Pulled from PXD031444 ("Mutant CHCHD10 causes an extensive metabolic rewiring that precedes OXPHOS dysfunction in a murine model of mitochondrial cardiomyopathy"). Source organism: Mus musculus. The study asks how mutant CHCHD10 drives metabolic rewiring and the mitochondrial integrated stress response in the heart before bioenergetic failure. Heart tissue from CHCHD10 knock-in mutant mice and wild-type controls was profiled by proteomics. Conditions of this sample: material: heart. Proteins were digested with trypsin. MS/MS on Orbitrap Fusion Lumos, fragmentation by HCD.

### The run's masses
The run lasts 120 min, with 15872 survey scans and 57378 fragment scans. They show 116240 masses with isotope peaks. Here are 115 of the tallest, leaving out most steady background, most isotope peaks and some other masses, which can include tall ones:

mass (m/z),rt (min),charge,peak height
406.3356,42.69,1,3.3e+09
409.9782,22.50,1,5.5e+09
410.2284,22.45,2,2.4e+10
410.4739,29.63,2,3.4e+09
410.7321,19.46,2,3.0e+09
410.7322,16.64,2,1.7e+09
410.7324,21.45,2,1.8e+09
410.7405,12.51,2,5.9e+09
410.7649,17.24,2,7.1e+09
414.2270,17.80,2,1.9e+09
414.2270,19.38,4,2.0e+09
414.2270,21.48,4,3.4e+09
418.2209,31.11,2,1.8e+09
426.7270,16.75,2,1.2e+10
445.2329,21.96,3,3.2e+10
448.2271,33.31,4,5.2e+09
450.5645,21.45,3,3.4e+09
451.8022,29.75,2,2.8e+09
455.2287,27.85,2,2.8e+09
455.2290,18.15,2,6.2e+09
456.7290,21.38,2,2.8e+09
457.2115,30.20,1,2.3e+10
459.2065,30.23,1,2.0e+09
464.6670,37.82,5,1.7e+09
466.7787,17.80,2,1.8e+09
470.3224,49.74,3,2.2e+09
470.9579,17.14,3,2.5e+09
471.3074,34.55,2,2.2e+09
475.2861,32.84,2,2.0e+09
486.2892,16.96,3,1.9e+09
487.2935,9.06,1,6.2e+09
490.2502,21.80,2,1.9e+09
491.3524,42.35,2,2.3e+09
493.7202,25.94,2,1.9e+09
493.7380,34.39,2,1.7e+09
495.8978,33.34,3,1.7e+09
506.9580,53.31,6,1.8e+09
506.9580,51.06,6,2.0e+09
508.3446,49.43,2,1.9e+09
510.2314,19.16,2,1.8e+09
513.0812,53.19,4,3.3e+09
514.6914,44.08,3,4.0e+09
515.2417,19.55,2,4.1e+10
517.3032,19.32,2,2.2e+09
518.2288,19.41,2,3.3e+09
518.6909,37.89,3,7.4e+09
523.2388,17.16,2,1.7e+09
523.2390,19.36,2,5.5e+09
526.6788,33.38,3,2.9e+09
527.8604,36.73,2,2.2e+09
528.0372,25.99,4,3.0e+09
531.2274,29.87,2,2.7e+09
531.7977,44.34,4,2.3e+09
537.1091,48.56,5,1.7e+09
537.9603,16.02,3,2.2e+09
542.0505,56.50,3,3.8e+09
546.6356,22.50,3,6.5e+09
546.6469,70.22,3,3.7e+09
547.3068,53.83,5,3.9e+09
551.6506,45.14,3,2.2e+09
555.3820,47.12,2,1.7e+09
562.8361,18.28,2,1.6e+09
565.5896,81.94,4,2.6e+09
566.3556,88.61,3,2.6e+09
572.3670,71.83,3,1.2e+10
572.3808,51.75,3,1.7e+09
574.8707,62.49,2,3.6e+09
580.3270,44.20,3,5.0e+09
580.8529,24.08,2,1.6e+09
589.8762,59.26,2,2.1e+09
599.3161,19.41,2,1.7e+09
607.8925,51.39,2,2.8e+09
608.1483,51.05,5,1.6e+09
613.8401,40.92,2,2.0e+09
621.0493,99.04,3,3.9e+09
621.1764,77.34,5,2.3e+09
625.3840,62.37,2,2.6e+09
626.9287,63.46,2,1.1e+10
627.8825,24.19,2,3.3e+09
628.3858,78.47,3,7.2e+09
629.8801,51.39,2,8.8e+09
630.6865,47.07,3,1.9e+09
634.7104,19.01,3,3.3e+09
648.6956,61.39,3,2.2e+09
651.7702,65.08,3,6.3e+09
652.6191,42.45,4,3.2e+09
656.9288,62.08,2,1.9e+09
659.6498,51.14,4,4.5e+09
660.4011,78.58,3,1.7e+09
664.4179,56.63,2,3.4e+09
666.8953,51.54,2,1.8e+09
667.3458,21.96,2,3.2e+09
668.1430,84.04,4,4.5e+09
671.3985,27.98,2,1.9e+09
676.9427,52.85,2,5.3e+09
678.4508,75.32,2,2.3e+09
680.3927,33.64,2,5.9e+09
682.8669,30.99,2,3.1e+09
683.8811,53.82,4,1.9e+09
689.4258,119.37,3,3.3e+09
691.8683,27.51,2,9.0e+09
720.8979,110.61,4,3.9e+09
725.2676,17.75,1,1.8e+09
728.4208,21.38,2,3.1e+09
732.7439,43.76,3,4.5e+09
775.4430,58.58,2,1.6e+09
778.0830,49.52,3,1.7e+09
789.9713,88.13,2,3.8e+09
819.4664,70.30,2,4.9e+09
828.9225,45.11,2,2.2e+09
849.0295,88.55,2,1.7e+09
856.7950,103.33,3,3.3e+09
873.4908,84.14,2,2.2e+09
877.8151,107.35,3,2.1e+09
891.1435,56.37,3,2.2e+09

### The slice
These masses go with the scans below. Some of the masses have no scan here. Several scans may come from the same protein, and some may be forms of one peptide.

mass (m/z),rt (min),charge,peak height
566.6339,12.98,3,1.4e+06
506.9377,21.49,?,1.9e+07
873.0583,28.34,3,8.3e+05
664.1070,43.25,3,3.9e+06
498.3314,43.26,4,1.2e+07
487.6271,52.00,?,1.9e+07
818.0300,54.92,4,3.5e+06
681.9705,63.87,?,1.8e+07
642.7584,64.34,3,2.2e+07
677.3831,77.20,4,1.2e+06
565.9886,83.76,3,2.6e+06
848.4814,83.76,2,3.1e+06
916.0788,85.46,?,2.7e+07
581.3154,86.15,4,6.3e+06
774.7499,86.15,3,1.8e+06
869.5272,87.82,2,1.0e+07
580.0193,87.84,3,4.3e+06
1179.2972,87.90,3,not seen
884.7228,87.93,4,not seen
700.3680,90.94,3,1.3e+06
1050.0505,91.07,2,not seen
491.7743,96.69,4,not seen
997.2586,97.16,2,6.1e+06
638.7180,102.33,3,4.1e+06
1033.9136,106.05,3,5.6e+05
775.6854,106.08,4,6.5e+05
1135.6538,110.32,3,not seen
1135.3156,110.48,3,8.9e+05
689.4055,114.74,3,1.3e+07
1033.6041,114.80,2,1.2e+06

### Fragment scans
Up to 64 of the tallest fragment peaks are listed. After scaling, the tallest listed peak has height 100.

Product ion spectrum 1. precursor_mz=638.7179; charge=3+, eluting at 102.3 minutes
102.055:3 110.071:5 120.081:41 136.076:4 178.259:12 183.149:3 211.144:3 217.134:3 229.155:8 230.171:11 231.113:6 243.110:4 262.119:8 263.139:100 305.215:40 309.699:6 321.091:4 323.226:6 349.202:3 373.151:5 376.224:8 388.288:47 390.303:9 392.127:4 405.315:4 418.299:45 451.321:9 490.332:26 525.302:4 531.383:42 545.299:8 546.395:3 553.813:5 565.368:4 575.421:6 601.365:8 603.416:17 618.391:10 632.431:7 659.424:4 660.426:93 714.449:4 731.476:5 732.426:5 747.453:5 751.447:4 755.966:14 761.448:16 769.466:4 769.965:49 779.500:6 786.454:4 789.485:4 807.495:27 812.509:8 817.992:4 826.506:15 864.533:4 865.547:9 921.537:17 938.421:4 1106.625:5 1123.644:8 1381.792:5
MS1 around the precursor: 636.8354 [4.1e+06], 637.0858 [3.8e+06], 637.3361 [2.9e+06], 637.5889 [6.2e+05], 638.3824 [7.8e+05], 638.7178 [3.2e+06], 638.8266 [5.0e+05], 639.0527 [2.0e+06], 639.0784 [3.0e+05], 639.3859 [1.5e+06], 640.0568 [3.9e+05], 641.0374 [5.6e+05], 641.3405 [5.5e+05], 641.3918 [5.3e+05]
Peak labels: y2 +PF = 263.139; y3 +L = 376.224; y5 +GK(+304.21) = 865.547; b1 +(+304.21)-L = 418.299; b2 +L = 531.383; b3 +E = 660.426; b4 +F = 807.495; b5 +N = 921.537; b7 +QG = 1106.625; b8^2+ +K(+304.21) = 769.965; b9^2+ +L = 826.506; b4-H2O = 789.485; b8-NH3^2+ = 761.448; b9-NH3^2+ = 817.992; a1 = 390.303; a3 = 632.431; a4 = 779.500; internal LP-CO = 183.149; internal LP = 211.144; internal NQ = 243.110; internal FN = 262.119; internal GK(+304.21) = 490.332; internal K(+304.21)L = 546.395; internal GK(+304.21)L = 603.416; internal QGK(+304.21) = 618.391; internal QGK(+304.21)L = 731.476; imm(E) = 102.055; imm(F) = 120.081; whole tag = 305.215
Peptide candidates:
1. (+304.21)-LLEFNQGK(+304.21)LPF 0.99

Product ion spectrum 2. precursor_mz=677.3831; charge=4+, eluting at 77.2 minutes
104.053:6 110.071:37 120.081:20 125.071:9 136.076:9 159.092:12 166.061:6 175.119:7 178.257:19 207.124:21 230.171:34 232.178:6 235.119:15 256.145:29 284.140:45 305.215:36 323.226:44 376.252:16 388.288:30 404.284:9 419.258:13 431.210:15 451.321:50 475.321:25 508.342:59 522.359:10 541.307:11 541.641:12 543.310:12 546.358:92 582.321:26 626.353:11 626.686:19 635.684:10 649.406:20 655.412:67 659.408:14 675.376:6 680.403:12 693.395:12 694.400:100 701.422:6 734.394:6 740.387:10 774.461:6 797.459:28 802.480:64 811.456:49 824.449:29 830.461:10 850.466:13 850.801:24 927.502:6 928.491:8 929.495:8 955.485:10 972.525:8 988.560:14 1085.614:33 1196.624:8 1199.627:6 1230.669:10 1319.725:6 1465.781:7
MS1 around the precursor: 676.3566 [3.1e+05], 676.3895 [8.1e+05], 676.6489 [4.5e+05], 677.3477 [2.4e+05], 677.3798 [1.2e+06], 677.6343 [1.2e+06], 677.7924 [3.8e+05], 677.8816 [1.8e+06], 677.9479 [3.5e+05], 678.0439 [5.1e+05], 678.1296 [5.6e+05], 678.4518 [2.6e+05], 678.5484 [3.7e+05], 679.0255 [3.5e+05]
Peak labels: y1 +K(+304.21) = 451.321; y2 +G = 508.342; y3 +F = 655.412; y4 +F = 802.480; y5 +W = 988.560; y6 +P = 1085.614; y6^2+ = 543.310; y8 +PH = 1319.725; b1 +(+304.21)-N = 419.258; b2 +Y = 582.321; b4 +IE = 824.449; b5 +M = 955.485; b6^2+ +K(+304.21) = 694.400; b8^2+ +PH = 811.456; b8^3+ = 541.307; b10^3+ +PW = 635.684; internal PH-CO = 207.124; internal PH = 235.119; internal PW-CO = 256.145; internal PW = 284.140; internal PWF = 431.210; internal EMK(+304.21) = 693.395; imm(M) = 104.053; imm(H) = 110.071; imm(F) = 120.081; imm(Y) = 136.076; imm(W) = 159.092; whole tag = 305.215; b8^3+ isotope = 541.641
Peptide candidates:
1. (+304.21)-NYIEMK(+304.21)PHPWFFGK(+304.21) 0.99

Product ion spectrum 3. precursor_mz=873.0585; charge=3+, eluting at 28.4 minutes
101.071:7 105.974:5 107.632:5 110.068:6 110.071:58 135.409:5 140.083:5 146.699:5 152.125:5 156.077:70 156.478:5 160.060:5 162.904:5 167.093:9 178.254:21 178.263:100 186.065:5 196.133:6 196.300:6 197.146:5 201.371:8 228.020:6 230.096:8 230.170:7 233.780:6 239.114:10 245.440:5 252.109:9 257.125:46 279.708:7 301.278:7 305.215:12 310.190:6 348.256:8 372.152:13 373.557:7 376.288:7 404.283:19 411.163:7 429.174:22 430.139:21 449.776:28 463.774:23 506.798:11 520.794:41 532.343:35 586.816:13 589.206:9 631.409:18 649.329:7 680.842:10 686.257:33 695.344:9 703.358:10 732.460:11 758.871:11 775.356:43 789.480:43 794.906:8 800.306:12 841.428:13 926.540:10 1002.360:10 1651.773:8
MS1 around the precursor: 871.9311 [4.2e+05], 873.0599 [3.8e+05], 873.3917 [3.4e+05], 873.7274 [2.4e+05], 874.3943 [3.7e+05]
Peak labels: y1 +H = 156.077; y2 +T = 257.125; y3 +N(+0.98) = 372.152; y4 +G = 429.174; y5 +C(+57.02) = 589.206; y6 +P = 686.257; y7 +N = 800.306; y9 +SD = 1002.360; b1 +(+304.21)-V = 404.283; b2 +Q = 532.343; b3 +V = 631.409; b4 +T = 732.460; b5 +G = 789.480; b6 +H = 926.540; b6^2+ = 463.774; b7^2+ +N = 520.794; b11^2+ = 758.871; y2-H2O = 239.114; y4-H2O = 411.163; a1 = 376.288; internal HN = 252.109; internal PC(+57.02)GN(+0.98) = 430.139; imm(Q) = 101.071; imm(H) = 110.071; whole tag = 305.215
Peptide candidates:
1. (+304.21)-VQVTGHNMGC(+57.02)QVSDNPC(+57.02)GN(+0.98)TH 0.99

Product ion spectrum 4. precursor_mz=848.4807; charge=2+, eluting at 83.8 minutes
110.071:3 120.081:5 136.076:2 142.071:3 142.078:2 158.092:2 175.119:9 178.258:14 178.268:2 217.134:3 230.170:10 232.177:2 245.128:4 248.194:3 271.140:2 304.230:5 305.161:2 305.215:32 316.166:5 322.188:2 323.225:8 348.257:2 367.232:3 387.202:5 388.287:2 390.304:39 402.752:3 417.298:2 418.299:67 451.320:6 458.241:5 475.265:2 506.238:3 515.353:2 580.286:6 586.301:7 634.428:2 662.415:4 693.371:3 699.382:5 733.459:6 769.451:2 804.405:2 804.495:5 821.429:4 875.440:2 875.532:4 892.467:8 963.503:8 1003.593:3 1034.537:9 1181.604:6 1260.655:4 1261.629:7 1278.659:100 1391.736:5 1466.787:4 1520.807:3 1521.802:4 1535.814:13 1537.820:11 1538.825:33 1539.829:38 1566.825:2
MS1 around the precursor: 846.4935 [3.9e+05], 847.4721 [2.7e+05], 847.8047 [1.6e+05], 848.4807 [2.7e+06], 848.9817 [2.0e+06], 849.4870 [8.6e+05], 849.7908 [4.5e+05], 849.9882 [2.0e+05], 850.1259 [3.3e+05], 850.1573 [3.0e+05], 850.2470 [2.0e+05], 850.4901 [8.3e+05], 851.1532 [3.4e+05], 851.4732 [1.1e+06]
Peak labels: y1 +R = 175.119; y2 +F = 322.188; y5 +GNS = 580.286; y6 +I = 693.371; y7 +Q = 821.429; y8 +A = 892.467; y9 +A = 963.503; y10 +A = 1034.537; y11 +F = 1181.604; y12 +P = 1278.659; b1 +(+304.21)-L = 418.299; b2 +P = 515.353; b3 +F = 662.415; b4 +A = 733.459; b5 +A = 804.495; b6 +A = 875.532; b7 +Q = 1003.593; y1-NH3 = 158.092; y2-NH3 = 305.161; y4-NH3 = 506.238; y7-NH3 = 804.405; y8-NH3 = 875.440; y12-H2O = 1260.655; y12-NH3 = 1261.629; a1 = 390.304; a3 = 634.428; internal PF-CO = 217.134; internal PF = 245.128; internal AAQ = 271.140; internal PFA = 316.166; internal PFAA = 387.202; internal PFAAA = 458.241; internal PFAAAQ = 586.301; imm(F) = 120.081; whole tag = 305.215
Peptide candidates:
1. (+304.21)-LPFAAAQIGNSFR 0.99

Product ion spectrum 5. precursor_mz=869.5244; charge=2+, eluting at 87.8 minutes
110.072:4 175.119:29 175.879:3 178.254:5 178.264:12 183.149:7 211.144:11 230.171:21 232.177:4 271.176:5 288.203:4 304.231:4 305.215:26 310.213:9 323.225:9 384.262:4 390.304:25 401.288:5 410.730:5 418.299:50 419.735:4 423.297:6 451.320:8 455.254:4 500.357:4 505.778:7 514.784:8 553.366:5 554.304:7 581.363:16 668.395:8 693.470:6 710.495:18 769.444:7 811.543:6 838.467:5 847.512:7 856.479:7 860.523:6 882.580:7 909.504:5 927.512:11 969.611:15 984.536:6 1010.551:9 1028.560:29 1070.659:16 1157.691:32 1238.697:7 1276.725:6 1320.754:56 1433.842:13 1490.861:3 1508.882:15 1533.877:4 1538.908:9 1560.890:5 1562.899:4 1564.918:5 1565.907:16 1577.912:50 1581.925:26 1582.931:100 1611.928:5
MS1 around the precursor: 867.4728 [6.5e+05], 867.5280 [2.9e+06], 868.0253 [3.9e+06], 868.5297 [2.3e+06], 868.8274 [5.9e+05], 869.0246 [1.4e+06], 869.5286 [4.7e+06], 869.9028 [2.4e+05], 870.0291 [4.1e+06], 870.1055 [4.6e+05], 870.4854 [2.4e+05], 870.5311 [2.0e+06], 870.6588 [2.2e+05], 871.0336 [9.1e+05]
Peak labels: y1 +R = 175.119; y2 +L = 288.203; y3 +L = 401.288; y4 +V = 500.357; y6 +PL = 710.495; y7 +T = 811.543; y8 +A = 882.580; y9 +S = 969.611; y10 +T = 1070.659; y11 +S = 1157.691; y12 +Y = 1320.754; b1 +(+304.21)-L = 418.299; b2 +Y = 581.363; b3 +S = 668.395; b4 +T = 769.444; b5 +S = 856.479; b6 +A = 927.512; b7 +T = 1028.560; b9 +PL = 1238.697; y2-NH3 = 271.176; y3-NH3 = 384.262; y6-NH3 = 693.470; b5-H2O = 838.467; b6-H2O = 909.504; b7-H2O = 1010.551; a1 = 390.304; a2 = 553.366; parent-H2O^2+ = 860.523; internal PL-CO = 183.149; internal PL = 211.144; internal PLV = 310.213; internal PLVL = 423.297; whole tag = 305.215
Peptide candidates:
1. (+304.21)-LYSTSATPLVLLR 0.99

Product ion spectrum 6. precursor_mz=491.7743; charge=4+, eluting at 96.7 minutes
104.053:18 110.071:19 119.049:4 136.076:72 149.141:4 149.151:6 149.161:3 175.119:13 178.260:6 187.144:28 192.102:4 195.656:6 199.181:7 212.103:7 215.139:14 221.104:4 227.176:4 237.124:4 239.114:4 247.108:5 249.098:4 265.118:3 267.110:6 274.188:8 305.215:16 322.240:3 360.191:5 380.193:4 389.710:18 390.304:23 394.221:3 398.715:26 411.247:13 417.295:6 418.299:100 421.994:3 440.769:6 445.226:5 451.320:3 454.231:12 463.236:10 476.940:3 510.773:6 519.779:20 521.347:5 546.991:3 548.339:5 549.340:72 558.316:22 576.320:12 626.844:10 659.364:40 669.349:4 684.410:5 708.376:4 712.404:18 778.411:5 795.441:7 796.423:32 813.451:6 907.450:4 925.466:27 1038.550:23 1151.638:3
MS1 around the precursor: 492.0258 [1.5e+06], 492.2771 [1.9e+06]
Peak labels: y1 +R = 175.119; y2 +V = 274.188; y3 +H = 411.247; y4 +F = 558.316; y5 +T = 659.364; y6 +H = 796.423; y6^2+ = 398.715; y7 +E = 925.466; y7^2+ = 463.236; y8 +L = 1038.550; y8^2+ = 519.779; y9 +I = 1151.638; y9^2+ = 576.320; y10^2+ +T = 626.844; y11^2+ +Y = 708.376; b1 +(+304.21)-I = 418.299; b2 +M = 549.340; b3 +Y = 712.404; b4 +T = 813.451; y3-NH3 = 394.221; y6-H2O = 778.411; y6-H2O^2+ = 389.710; y7-H2O = 907.450; y7-H2O^2+ = 454.231; y8-H2O^2+ = 510.773; b4-H2O = 795.441; a1 = 390.304; a2 = 521.347; a3 = 684.410; internal TI-CO = 187.144; internal IL-CO = 199.181; internal TI = 215.139; internal HT-H2O = 221.104; internal IL = 227.176; internal YT-CO = 237.124; internal HT = 239.114; internal YT-H2O = 247.108; internal EH-H2O = 249.098; internal YT = 265.118; internal EH = 267.110; internal LEH = 380.193; imm(M) = 104.053; imm(H) = 110.071; imm(Y) = 136.076; whole tag = 305.215
Peptide candidates:
1. (+304.21)-IMYTILEHTFHVR 0.99

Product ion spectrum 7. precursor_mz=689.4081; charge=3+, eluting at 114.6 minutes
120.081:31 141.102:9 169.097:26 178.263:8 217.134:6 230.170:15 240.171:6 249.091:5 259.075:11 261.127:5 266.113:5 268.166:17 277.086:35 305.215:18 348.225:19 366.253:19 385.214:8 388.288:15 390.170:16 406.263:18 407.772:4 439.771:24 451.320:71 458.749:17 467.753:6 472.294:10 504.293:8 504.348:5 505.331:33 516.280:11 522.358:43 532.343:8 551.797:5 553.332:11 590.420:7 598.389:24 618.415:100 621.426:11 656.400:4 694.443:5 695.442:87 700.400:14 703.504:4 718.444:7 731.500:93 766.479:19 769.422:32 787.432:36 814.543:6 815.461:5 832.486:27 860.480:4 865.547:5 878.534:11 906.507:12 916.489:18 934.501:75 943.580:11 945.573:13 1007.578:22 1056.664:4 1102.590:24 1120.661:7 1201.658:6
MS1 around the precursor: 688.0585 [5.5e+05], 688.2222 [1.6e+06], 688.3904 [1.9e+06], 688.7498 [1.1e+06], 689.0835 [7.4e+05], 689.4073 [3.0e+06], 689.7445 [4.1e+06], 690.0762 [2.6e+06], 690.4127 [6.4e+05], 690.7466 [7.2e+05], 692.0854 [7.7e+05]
Peak labels: y1 +K(+304.21) = 451.320; y2 +F = 598.389; y3 +P = 695.442; y3^2+ = 348.225; y4 +A = 766.479; y5 +V = 865.547; b1 +(+304.21)-T = 406.263; b2 +F = 553.332; b3 +F = 700.400; b4 +S = 787.432; b5 +F = 934.501; b7 +PA = 1102.590; b8 +V = 1201.658; b4-H2O = 769.422; b5-H2O = 916.489; a5 = 906.507; internal PAV = 268.166; imm(F) = 120.081; whole tag = 305.215
Peptide candidates:
1. (+304.21)-TFFSFPAVVAPFK(+304.21) 0.99

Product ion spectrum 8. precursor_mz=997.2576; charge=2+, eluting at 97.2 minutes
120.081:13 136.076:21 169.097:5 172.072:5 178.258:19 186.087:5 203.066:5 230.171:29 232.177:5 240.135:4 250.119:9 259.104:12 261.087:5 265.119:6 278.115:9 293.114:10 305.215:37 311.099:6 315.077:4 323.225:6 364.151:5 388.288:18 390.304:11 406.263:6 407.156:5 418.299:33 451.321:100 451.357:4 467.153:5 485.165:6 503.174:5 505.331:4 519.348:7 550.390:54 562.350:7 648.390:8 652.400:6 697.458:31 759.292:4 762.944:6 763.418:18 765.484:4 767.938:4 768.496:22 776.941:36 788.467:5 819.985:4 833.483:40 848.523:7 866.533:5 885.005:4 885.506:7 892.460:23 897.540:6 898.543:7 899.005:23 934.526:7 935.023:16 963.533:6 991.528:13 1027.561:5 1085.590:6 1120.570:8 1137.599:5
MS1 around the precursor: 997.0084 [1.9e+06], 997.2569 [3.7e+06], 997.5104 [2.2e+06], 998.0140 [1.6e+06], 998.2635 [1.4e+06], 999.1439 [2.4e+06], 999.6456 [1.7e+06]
Peak labels: none made
Peptide candidates: no confident match

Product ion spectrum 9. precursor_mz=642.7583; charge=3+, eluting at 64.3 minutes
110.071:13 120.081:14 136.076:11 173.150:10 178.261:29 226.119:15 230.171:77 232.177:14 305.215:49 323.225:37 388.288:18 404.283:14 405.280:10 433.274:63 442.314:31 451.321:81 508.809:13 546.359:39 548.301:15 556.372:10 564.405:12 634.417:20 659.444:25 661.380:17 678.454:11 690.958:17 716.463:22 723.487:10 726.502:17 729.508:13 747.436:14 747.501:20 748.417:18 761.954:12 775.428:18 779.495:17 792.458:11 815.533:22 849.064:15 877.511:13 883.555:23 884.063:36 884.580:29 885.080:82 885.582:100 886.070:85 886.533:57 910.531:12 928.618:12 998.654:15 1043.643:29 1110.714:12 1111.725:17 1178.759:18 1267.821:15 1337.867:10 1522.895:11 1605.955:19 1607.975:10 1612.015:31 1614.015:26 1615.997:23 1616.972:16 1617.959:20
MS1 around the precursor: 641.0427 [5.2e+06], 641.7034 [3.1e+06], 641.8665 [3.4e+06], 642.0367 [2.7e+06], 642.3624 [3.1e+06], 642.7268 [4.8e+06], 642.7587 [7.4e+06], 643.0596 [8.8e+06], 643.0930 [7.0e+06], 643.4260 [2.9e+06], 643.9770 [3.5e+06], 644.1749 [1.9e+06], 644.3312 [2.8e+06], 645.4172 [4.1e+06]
Peak labels: y1 +K(+304.21) = 451.321; y2^2+ +K(+304.21) = 442.314; y3 +D = 998.654; y4 +I = 1111.725; y4^2+ = 556.372; y6 +GV = 1267.821; y6^2+ = 634.417; y7^2+ +L = 690.958; y8^2+ +I = 747.501; b1 +(+304.21)-Q = 433.274; b2 +I = 546.359; b3 +L = 659.444; b4 +G = 716.463; b5 +V = 815.533; b6 +I = 928.618; b7 +D = 1043.643; a1 = 405.280; whole tag = 305.215
Peptide candidates:
1. (+304.21)-QILGVIDK(+304.21)K(+304.21) 0.99

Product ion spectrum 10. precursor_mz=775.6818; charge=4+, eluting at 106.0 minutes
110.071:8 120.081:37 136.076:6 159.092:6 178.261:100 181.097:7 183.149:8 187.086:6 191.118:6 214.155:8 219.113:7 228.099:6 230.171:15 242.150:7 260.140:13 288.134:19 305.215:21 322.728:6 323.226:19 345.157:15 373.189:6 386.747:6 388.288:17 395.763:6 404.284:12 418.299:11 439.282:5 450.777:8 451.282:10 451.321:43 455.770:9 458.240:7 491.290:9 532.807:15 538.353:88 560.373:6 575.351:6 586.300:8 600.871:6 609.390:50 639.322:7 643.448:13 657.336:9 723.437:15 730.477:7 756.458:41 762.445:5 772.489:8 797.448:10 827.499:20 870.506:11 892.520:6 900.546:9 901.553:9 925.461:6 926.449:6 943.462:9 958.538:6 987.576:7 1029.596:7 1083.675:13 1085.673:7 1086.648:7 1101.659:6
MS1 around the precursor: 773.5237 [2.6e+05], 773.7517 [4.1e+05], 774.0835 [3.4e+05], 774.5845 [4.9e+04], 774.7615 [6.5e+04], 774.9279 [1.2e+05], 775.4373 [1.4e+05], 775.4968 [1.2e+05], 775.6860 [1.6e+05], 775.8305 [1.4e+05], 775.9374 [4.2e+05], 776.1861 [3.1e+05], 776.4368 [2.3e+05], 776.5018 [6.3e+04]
Peak labels: y1 +K(+304.21) = 451.321; y2 +S = 538.353; y3 +A = 609.390; y4 +F = 756.458; y5 +A = 827.499; y6 +M = 958.538; y13^2+ = 1029.596; b2 +TW = 288.134; b3 +G = 345.157; b4 +L = 458.240; b5 +Q = 586.300; b6 +A = 657.336; b9 +TNA = 943.462; b6-H2O = 639.322; b9-H2O = 925.461; a2 = 260.140; internal AF-CO = 191.118; internal LQ-CO = 214.155; internal AF = 219.113; internal LQ = 242.150; internal QIM = 373.189; internal PLK(+304.21) = 643.448; internal SPLK(+304.21) = 730.477; internal PLK(+304.21)E = 772.489; internal PLK(+304.21)EQ = 900.546; imm(F) = 120.081; imm(W) = 159.092; whole tag = 305.215; internal PLK(+304.21)EQ isotope = 901.553
Peptide candidates:
1. TWGLQATNAVSPLK(+304.21)EQIMAFASK(+304.21) 0.99

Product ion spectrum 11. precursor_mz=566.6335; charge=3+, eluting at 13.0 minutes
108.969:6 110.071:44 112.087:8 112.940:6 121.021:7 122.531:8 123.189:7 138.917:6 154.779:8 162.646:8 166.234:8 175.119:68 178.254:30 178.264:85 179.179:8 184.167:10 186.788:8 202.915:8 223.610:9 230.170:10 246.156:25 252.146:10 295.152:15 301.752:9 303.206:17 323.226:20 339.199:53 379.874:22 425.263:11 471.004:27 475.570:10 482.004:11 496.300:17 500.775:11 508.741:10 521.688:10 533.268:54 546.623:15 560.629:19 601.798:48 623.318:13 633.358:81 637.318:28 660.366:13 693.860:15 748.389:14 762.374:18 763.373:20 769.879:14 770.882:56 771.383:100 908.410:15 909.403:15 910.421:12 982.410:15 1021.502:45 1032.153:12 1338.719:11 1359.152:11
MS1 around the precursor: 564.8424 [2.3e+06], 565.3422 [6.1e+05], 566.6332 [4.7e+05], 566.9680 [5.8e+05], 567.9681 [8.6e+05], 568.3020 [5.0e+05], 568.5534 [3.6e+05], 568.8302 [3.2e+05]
Peak labels: y1 +R = 175.119; y3 +LH = 425.263; y4 +A = 496.300; y5 +H = 633.358; y6 +D = 748.389; y7 +C(+57.02) = 908.410; y8 +L = 1021.502; b3^2+ +(+304.21)-RTD = 339.199; b6^2+ +LC(+57.02)D = 533.268; b7^2+ +H = 601.798; b8^2+ +A = 637.318; b9^2+ +L = 693.860; y2-NH3 = 295.152; b3-NH3 = 660.366; parent-H2O^3+ = 560.629; imm(H) = 110.071; imm(R-NH3) = 112.087
Peptide candidates:
1. (+304.21)-RTDLC(+57.02)DHALHR 0.99

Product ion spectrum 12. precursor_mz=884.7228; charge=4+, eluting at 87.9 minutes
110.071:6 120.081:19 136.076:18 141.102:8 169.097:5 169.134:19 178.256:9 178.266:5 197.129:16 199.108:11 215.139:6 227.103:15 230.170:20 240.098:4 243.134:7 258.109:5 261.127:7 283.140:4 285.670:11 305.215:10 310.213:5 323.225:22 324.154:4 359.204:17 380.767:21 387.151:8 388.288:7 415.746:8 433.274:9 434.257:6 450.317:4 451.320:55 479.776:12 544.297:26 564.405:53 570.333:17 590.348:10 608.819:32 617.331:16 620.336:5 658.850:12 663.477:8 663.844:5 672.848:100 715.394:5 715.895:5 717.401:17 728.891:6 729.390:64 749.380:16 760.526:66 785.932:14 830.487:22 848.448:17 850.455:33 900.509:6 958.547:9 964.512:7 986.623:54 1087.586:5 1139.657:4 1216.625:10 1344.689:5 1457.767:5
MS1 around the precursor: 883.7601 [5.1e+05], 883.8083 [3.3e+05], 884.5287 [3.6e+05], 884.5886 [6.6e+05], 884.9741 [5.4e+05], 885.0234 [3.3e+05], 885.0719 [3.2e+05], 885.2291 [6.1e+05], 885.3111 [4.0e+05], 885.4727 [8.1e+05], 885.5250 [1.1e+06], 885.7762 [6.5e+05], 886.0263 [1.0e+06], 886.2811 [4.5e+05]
Peak labels: y1 +K(+304.21) = 451.320; y2 +L = 564.405; y3 +V = 663.477; y4 +P = 760.526; y4^2+ = 380.767; y6 +PE = 986.623; b1 +(+304.21)-Q = 433.274; b2 +H = 570.333; b2^2+ = 285.670; b3 +F = 717.401; b3^2+ = 359.204; b4 +I = 830.487; b4^2+ = 415.746; b5 +Q = 958.547; b5^2+ = 479.776; b6 +E = 1087.586; b6^2+ = 544.297; b7 +E = 1216.625; b7^2+ = 608.819; b8 +Q = 1344.689; b8^2+ = 672.848; b9 +I = 1457.767; b9^2+ = 729.390; b10^2+ +L = 785.932; b11^2+ +E = 850.455; b13^2+ +ID = 964.512; b8-H2O^2+ = 663.844; internal PV-CO = 169.134; internal PV = 197.129; internal TP = 199.108; internal LT = 215.139; internal PE = 227.103; internal QE-H2O = 240.098; internal LE = 243.134; internal QE = 258.109; internal M(+15.99)L = 261.127; internal PVL = 310.213; internal PEP = 324.154; internal QEE = 387.151; imm(H) = 110.071; imm(F) = 120.081; whole tag = 305.215
Peptide candidates:
1. (+304.21)-QHFIQEEQILEIDC(+57.02)TM(+15.99)LTPEPVLK(+304.21) 0.99

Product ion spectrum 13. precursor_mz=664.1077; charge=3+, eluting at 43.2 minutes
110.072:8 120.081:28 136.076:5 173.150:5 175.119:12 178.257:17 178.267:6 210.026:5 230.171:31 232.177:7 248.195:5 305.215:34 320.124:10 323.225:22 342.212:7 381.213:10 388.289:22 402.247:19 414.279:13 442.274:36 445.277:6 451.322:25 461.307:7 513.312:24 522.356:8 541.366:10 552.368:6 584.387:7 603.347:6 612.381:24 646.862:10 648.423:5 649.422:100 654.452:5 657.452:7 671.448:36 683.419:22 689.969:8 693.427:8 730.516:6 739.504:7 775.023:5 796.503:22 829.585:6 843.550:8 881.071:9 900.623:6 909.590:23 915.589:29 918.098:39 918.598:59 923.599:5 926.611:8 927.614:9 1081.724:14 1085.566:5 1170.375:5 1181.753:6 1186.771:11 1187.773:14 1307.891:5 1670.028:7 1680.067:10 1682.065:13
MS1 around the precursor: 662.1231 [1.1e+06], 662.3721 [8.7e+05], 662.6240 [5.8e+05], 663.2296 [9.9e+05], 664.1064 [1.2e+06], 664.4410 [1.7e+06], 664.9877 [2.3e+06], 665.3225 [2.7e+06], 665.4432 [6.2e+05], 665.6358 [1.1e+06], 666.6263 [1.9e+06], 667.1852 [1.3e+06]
Peak labels: y1 +K(+304.21) = 451.322; y2 +T = 552.368; y3 +P = 649.422; y4 +K(+304.21) = 1081.724; y4^2+ = 541.366; y6 +LL = 1307.891; y6^2+ = 654.452; y7^2+ +A = 689.969; y8^2+ +V = 739.504; y9^2+ +A = 775.023; b1 +(+304.21)-H = 442.274; b2 +A = 513.312; b3 +V = 612.381; b4 +A = 683.419; b4^2+ = 342.212; b5 +L = 796.503; b6 +L = 909.590; b7^2+ +K(+304.21) = 671.448; a1 = 414.279; a3 = 584.387; internal ALLK(+304.21) = 730.516; imm(H) = 110.072; whole tag = 305.215
Peptide candidates:
1. (+304.21)-HAVALLK(+304.21)PTK(+304.21) 0.99

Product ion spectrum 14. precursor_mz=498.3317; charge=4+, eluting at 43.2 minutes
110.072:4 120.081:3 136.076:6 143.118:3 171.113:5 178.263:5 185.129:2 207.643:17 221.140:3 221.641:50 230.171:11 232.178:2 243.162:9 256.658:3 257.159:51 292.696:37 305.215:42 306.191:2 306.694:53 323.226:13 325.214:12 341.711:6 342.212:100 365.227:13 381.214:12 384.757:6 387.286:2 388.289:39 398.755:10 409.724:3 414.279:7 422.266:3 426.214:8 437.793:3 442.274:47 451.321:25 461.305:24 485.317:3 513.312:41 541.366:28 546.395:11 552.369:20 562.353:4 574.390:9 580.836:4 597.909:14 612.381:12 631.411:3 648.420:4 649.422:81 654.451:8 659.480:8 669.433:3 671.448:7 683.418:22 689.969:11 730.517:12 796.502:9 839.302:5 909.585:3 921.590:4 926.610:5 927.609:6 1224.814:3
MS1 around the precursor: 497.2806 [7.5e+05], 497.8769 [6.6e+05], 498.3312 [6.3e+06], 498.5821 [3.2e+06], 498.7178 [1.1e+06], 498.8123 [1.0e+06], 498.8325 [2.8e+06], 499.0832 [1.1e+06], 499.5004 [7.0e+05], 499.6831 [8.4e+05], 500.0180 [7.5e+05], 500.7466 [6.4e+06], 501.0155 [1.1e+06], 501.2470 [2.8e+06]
The same neutral mass as scan 13, at another charge and at about the same time. The peaks in common include scan 13's b6, b7^2+, y1, y2, y3, y4^2+, y6^2+ and y7^2+.
Peak labels: y1 +K(+304.21) = 451.321; y2 +T = 552.369; y3 +P = 649.422; y3^2+ = 325.214; y4^2+ +K(+304.21) = 541.366; y5^2+ +L = 597.909; y6^2+ +L = 654.451; y7^2+ +A = 689.969; b1 +(+304.21)-H = 442.274; b1^2+ = 221.641; b2 +A = 513.312; b2^2+ = 257.159; b3 +V = 612.381; b3^2+ = 306.694; b4 +A = 683.418; b4^2+ = 342.212; b5 +L = 796.502; b5^2+ = 398.755; b6 +L = 909.585; b7^2+ +K(+304.21) = 671.448; y3-H2O = 631.411; a1 = 414.279; a2 = 485.317; internal AV-CO = 143.118; internal AV = 171.113; internal AL = 185.129; internal LK(+304.21) = 546.395; internal LLK(+304.21) = 659.480; internal ALLK(+304.21) = 730.517; imm(H) = 110.072; whole tag = 305.215
Peptide candidates:
1. (+304.21)-HAVALLK(+304.21)PTK(+304.21) 0.99

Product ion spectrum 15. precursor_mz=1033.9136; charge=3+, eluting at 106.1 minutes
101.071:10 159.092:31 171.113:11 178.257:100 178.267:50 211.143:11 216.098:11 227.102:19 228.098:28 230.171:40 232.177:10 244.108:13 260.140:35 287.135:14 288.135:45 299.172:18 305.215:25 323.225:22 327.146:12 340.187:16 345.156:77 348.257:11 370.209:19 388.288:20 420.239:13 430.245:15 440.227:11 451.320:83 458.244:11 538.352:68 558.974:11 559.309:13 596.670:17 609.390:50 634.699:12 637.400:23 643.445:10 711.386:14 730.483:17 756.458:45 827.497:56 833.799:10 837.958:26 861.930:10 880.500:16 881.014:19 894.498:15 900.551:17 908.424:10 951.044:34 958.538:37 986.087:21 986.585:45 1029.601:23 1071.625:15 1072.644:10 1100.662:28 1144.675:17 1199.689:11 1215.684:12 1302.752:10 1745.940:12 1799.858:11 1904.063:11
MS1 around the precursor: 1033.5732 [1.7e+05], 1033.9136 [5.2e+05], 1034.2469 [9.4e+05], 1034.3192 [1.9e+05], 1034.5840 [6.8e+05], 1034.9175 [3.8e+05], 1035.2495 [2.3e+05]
The same neutral mass as scan 10, in a different charge state and at about the same time. Shared peaks include that scan's b4, y1, y2, y3, y4, y5, y6 and y13^2+.
Peak labels: y1 +K(+304.21) = 451.320; y2 +S = 538.352; y3 +A = 609.390; y4 +F = 756.458; y5 +A = 827.497; y6 +M = 958.538; y7 +I = 1071.625; y8 +Q = 1199.689; y10^2+ +K(+304.21)E = 881.014; y12^2+ +PL = 986.087; y13^2+ +S = 1029.601; b2 +TW = 288.135; b3 +G = 345.156; b4 +L = 458.244; b3-H2O = 327.146; b4-H2O = 440.227; a2 = 260.140; a4 = 430.245; internal GL = 171.113; internal PL = 211.143; internal TN = 216.098; internal WG = 244.108; internal ATN = 287.135; internal GLQ = 299.172; internal GLQA = 370.209; internal PLK(+304.21) = 643.445; internal SPLK(+304.21) = 730.483; internal PLK(+304.21)EQ = 900.551; imm(Q) = 101.071; imm(W) = 159.092; whole tag = 305.215; y12^2+ isotope = 986.585
Peptide candidates:
1. TWGLQATNAVSPLK(+304.21)EQIMAFASK(+304.21) 0.99

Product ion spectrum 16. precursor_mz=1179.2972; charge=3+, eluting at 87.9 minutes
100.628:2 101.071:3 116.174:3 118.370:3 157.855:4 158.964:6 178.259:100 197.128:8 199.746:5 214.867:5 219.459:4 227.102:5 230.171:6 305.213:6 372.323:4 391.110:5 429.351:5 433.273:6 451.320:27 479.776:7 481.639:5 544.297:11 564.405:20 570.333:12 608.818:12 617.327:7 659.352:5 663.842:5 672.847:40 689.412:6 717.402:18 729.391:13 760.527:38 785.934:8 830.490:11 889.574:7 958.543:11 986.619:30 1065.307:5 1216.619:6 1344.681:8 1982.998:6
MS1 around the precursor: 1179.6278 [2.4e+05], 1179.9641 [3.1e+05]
Same neutral mass as scan 12, at another charge and at about the same time. The peaks in common include that scan's b8, b8^2+, b9^2+, b10^2+, y1, y2, y4 and y6.
Peak labels: y1 +K(+304.21) = 451.320; y2 +L = 564.405; y4 +PV = 760.527; y5 +E = 889.574; y6 +P = 986.619; b1 +(+304.21)-Q = 433.273; b2 +H = 570.333; b3 +F = 717.402; b4 +I = 830.490; b5 +Q = 958.543; b5^2+ = 479.776; b6^2+ +E = 544.297; b7 +E = 1216.619; b7^2+ = 608.818; b8 +Q = 1344.681; b8^2+ = 672.847; b9^2+ +I = 729.391; b10^2+ +L = 785.934; b8-H2O^2+ = 663.842; a3 = 689.412; internal PV = 197.128; internal PE = 227.102; imm(Q) = 101.071; whole tag = 305.213
Peptide candidates:
1. (+304.21)-QHFIQEEQILEIDC(+57.02)TM(+15.99)LTPEPVLK(+304.21) 0.99

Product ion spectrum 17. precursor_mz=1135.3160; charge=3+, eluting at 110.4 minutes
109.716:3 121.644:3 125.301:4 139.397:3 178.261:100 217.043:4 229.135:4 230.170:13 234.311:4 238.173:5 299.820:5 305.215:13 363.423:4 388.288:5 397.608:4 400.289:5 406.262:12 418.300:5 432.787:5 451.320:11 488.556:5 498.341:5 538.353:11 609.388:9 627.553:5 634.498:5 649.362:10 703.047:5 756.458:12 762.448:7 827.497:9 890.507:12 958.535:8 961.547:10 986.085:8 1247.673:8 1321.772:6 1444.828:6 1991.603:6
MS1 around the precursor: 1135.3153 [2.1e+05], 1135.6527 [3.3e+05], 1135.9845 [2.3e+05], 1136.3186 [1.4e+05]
Compared with scan 15, this peptide measures about 304.21 Da heavier. Shared peaks include scan 15's y1, y2, y3, y4, y5, y6 and y12^2+. Shifted by that mass: that scan's b3 to 649.362, b4 to 762.448.
Peak labels: y1 +K(+304.21) = 451.320; y2 +S = 538.353; y3 +A = 609.388; y4 +F = 756.458; y5 +A = 827.497; y6 +M = 958.535; y12^2+ = 986.085; b1 +(+304.21)-T = 406.262; b3 +WG = 649.362; b4 +L = 762.448; b5 +Q = 890.507; b6 +A = 961.547; b9 +TNA = 1247.673; whole tag = 305.215
Peptide candidates:
1. (+304.21)-TWGLQATNAVSPLK(+304.21)EQIMAFASK(+304.21) 0.99

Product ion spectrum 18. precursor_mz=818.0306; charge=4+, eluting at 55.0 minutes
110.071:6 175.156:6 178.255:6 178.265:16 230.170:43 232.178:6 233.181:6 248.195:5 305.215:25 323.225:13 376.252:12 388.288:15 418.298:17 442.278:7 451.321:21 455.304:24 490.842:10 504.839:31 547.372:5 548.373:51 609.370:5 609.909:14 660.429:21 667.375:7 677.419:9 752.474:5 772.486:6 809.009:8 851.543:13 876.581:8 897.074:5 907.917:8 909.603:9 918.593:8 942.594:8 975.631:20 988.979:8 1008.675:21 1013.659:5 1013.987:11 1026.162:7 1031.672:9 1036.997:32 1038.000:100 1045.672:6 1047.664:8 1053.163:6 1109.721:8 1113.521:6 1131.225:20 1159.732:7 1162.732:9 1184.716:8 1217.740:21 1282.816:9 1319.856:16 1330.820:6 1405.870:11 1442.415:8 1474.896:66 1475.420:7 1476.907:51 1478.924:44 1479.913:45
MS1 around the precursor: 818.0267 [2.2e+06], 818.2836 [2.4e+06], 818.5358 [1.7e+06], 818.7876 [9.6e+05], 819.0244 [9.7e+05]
Peak labels: y1 +K(+304.21) = 451.321; y2 +P = 548.373; y3 +E = 677.419; y4 +K(+304.21) = 1109.721; y6 +PL = 1319.856; y6^2+ = 660.429; y7^2+ +K(+304.21) = 876.581; y10^2+ +VAE = 1026.162; y12^2+ +PL = 1131.225; b1 +(+304.21)-A = 376.252; b3 +TK(+304.21) = 909.603; b3^2+ = 455.304; b4 +V = 1008.675; b4^2+ = 504.839; b6^2+ +PL = 609.909; b10^2+ = 975.631; b14^3+ = 907.917; internal EK(+304.21)PL = 772.486; internal PLVAEK(+304.21) = 942.594; whole tag = 305.215
Peptide candidates:
1. (+304.21)-ATK(+304.21)VPLVAEK(+304.21)PLK(+304.21)EPK(+304.21) 0.99

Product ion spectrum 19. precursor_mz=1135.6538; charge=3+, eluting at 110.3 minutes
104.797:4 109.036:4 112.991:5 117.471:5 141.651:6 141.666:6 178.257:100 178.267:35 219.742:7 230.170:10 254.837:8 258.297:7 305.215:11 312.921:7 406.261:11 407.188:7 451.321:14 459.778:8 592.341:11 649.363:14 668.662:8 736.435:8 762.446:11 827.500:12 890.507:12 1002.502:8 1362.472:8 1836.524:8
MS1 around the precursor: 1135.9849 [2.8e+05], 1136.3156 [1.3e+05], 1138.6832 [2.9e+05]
Peak labels: y1 +K(+304.21) = 451.321; y5 = 827.500; b1 +(+304.21)-T = 406.261; b2 +W = 592.341; b3 +G = 649.363; b4 +L = 762.446; b5 +Q = 890.507; whole tag = 305.215
Peptide candidates:
1. (+304.21)-TWGLQATNAVSPLK(+304.21)EQIMAFASK(+304.21) as its M+1 isotope 0.85
2. something else 0.15

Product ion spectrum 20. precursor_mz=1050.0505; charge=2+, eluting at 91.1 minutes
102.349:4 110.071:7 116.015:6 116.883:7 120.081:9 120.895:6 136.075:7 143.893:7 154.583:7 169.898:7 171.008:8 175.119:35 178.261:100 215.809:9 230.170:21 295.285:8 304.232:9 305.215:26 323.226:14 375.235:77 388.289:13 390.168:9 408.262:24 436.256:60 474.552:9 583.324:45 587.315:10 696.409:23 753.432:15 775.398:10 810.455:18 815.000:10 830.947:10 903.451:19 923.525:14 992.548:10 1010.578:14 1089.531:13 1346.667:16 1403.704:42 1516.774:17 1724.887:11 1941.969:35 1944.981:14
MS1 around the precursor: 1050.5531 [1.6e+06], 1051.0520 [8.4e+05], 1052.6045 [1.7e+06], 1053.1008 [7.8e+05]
Peak labels: y1 +R = 175.119; y3 +SL = 375.235; y5 +PD = 587.315; y7 +TS = 775.398; y8 +Q = 903.451; y9 +W = 1089.531; y12 +GLS = 1346.667; y13 +G = 1403.704; y14 +I = 1516.774; b1 +(+304.21)-M = 436.256; b2 +F = 583.324; b3 +I = 696.409; b4 +G = 753.432; b5 +G = 810.455; b6 +L = 923.525; b7 +S = 1010.578; b13 = 1724.887; b7-H2O = 992.548; a1 = 408.262; imm(F) = 120.081; whole tag = 305.215
Peptide candidates:
1. (+304.21)-MFIGGLSWQTSPDSLR 0.99

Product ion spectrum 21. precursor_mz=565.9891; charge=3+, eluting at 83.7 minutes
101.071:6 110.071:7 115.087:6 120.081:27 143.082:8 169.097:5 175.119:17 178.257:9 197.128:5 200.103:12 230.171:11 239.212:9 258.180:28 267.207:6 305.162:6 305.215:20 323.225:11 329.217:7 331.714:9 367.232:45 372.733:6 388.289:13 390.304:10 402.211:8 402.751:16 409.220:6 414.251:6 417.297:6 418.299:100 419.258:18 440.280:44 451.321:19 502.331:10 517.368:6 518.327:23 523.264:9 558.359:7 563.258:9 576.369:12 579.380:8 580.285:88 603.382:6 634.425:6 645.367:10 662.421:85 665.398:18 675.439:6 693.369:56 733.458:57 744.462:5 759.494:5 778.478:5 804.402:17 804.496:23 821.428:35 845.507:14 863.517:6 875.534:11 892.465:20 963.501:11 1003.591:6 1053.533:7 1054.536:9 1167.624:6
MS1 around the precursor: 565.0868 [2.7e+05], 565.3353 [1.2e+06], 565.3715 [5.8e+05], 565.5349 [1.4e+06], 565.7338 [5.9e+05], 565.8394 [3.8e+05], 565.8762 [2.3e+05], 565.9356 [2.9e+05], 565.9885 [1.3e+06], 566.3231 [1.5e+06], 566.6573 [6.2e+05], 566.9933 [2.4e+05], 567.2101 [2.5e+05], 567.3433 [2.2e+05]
The same neutral mass as scan 4, in a different charge state and at about the same time. The peaks in common include that scan's b6, b7, y1, y5, y6, y7, y8 and y9.
Peak labels: y1 +R = 175.119; y3 +SF = 409.220; y4 +N = 523.264; y5 +G = 580.285; y6 +I = 693.369; y7 +Q = 821.428; y8 +A = 892.465; y9 +A = 963.501; b1 +(+304.21)-L = 418.299; b3 +PF = 662.421; b4 +A = 733.458; b5 +A = 804.496; b6 +A = 875.534; b7 +Q = 1003.591; y2-NH3 = 305.162; y5-NH3 = 563.258; y7-NH3 = 804.402; y7-H2O^2+ = 402.211; a1 = 390.304; a3 = 634.425; internal AA-CO = 115.087; internal AA = 143.082; internal AQ = 200.103; imm(Q) = 101.071; imm(F) = 120.081; whole tag = 305.215
Peptide candidates:
1. (+304.21)-LPFAAAQIGNSFR 0.99

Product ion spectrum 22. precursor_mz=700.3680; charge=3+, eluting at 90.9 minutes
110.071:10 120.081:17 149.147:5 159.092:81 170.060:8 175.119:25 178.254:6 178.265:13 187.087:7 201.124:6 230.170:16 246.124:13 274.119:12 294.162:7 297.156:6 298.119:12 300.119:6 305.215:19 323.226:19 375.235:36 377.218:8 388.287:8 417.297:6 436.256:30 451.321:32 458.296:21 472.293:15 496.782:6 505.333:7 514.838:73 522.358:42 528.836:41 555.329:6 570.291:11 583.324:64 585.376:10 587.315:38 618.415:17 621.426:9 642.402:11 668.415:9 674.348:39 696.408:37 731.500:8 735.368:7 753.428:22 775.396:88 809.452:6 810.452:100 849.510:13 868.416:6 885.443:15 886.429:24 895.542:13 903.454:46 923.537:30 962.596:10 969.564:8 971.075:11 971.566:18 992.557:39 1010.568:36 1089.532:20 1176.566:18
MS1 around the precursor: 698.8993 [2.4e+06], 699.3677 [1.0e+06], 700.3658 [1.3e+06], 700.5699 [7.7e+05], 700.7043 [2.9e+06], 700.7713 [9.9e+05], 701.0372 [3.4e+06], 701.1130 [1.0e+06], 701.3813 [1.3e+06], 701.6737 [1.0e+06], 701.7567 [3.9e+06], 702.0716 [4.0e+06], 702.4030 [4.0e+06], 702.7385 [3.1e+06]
The same neutral mass as scan 20, at another charge and at about the same time. The peaks in common include scan 20's b6, b7, y1, y3, y5, y7, y8 and y9.
Peak labels: y1 +R = 175.119; y3 +SL = 375.235; y5 +PD = 587.315; y5^2+ = 294.162; y6 +S = 674.348; y7 +T = 775.396; y8 +Q = 903.454; y9 +W = 1089.532; y10 +S = 1176.566; b1 +(+304.21)-M = 436.256; b2 +F = 583.324; b3 +I = 696.408; b4 +G = 753.428; b5 +G = 810.452; b6 +L = 923.537; b7 +S = 1010.568; y5-NH3 = 570.291; y8-H2O = 885.443; y8-NH3 = 886.429; b7-H2O = 992.557; a2 = 555.329; a3 = 668.415; a6 = 895.542; internal LS = 201.124; internal SW-CO = 246.124; internal SW = 274.119; internal SPD = 300.119; imm(F) = 120.081; imm(W) = 159.092; whole tag = 305.215
Peptide candidates:
1. (+304.21)-MFIGGLSWQTSPDSLR 0.99

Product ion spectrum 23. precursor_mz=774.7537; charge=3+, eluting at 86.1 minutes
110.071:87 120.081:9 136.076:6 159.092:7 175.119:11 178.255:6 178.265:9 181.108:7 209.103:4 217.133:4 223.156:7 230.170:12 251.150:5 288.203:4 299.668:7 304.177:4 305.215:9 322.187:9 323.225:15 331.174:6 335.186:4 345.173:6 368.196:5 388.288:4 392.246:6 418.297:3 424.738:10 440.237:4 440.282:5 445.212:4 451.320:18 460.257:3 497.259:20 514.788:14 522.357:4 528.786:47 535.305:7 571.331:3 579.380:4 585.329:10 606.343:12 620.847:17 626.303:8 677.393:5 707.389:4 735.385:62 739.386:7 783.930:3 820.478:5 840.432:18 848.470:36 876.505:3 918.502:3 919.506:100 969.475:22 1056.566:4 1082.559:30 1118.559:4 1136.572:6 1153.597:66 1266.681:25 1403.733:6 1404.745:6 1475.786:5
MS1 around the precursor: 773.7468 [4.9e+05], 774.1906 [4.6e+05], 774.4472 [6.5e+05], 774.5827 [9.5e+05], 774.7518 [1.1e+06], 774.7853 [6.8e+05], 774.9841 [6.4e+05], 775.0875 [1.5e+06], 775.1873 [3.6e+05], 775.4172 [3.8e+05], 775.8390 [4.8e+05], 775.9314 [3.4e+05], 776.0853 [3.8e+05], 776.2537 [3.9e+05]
Peak labels: y1 +R = 175.119; y3 +HQ = 440.237; y4 +G = 497.259; y5 +E = 626.303; y6 +L = 739.386; y7 +T = 840.432; y8 +E = 969.475; y9 +L = 1082.559; y10 +A = 1153.597; y11 +I = 1266.681; y12 +H = 1403.733; b2 +(+304.21)-TE = 535.305; b3 +A = 606.343; b4 +E = 735.385; b5 +I = 848.470; b6 +A = 919.506; b7 +H = 1056.566; b7^2+ = 528.786; b8^2+ +I = 585.329; b9^2+ +A = 620.847; b10^2+ +L = 677.393; y10-NH3 = 1136.572; a4 = 707.389; a5 = 820.478; internal AH-CO = 181.108; internal AH = 209.103; internal HI-CO = 223.156; internal HI = 251.150; internal IAH = 322.187; imm(H) = 110.071; whole tag = 305.215; y12 isotope = 1404.745
Peptide candidates:
1. (+304.21)-TEAEIAHIALETLEGHQR 0.99

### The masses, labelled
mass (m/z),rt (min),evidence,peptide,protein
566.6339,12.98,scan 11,(+304.21)-RTDLC(+57.02)DHALHR,Cnpy2
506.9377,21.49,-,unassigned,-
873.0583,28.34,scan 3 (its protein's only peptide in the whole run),(+304.21)-VQVTGHNMGC(+57.02)QVSDNPC(+57.02)GN(+0.98)TH,Sgcb (rests on one peptide)
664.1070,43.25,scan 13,(+304.21)-HAVALLK(+304.21)PTK(+304.21),Coq6
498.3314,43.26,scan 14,(+304.21)-HAVALLK(+304.21)PTK(+304.21),Coq6
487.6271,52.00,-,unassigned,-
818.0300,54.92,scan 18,(+304.21)-ATK(+304.21)VPLVAEK(+304.21)PLK(+304.21)EPK(+304.21),Gars1
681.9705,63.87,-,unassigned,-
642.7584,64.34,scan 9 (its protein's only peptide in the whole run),(+304.21)-QILGVIDK(+304.21)K(+304.21),Caprin1 (rests on one peptide)
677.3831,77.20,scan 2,(+304.21)-NYIEMK(+304.21)PHPWFFGK(+304.21),Grb2
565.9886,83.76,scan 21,(+304.21)-LPFAAAQIGNSFR,Gars1
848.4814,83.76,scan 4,(+304.21)-LPFAAAQIGNSFR,Gars1
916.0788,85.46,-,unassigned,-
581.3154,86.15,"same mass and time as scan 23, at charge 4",(+304.21)-TEAEIAHIALETLEGHQR,Flot1
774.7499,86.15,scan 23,(+304.21)-TEAEIAHIALETLEGHQR,Flot1
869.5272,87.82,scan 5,(+304.21)-LYSTSATPLVLLR,Coq6
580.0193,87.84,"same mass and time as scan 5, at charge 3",(+304.21)-LYSTSATPLVLLR,Coq6
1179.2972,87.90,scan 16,(+304.21)-QHFIQEEQILEIDC(+57.02)TM(+15.99)LTPEPVLK(+304.21),Gars1
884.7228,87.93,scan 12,(+304.21)-QHFIQEEQILEIDC(+57.02)TM(+15.99)LTPEPVLK(+304.21),Gars1
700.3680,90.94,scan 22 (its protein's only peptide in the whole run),(+304.21)-MFIGGLSWQTSPDSLR,Msi2 (rests on one peptide)
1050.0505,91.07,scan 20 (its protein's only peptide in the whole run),(+304.21)-MFIGGLSWQTSPDSLR,Msi2 (rests on one peptide)
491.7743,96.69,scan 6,(+304.21)-IMYTILEHTFHVR,Gars1
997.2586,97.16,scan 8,unassigned,-
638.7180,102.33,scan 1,(+304.21)-LLEFNQGK(+304.21)LPF,Gars1
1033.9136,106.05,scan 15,TWGLQATNAVSPLK(+304.21)EQIMAFASK(+304.21),Coq6
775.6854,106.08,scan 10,TWGLQATNAVSPLK(+304.21)EQIMAFASK(+304.21),Coq6
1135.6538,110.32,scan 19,(+304.21)-TWGLQATNAVSPLK(+304.21)EQIMAFASK(+304.21) as its M+1 isotope,Coq6
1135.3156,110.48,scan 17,(+304.21)-TWGLQATNAVSPLK(+304.21)EQIMAFASK(+304.21),Coq6
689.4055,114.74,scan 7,(+304.21)-TFFSFPAVVAPFK(+304.21),Gars1
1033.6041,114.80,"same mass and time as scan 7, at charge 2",(+304.21)-TFFSFPAVVAPFK(+304.21),Gars1

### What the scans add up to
- Scans 1, 4, 6, 7, 12, 16, 18 and 21: 6 peptides of Glycine--tRNA ligase (Gars1, Q9CZD3). These scans cover residues 157-180, 301-321, 465-480, 574-586 and 593-605 of its 729 residues.
- Scans 5, 10, 13, 14, 15, 17 and 19: 3 peptides of Ubiquinone biosynthesis monooxygenase COQ6, mitochondrial (Coq6, Q8R1S0). These scans cover residues 324-333 and 441-476 of its 476 residues.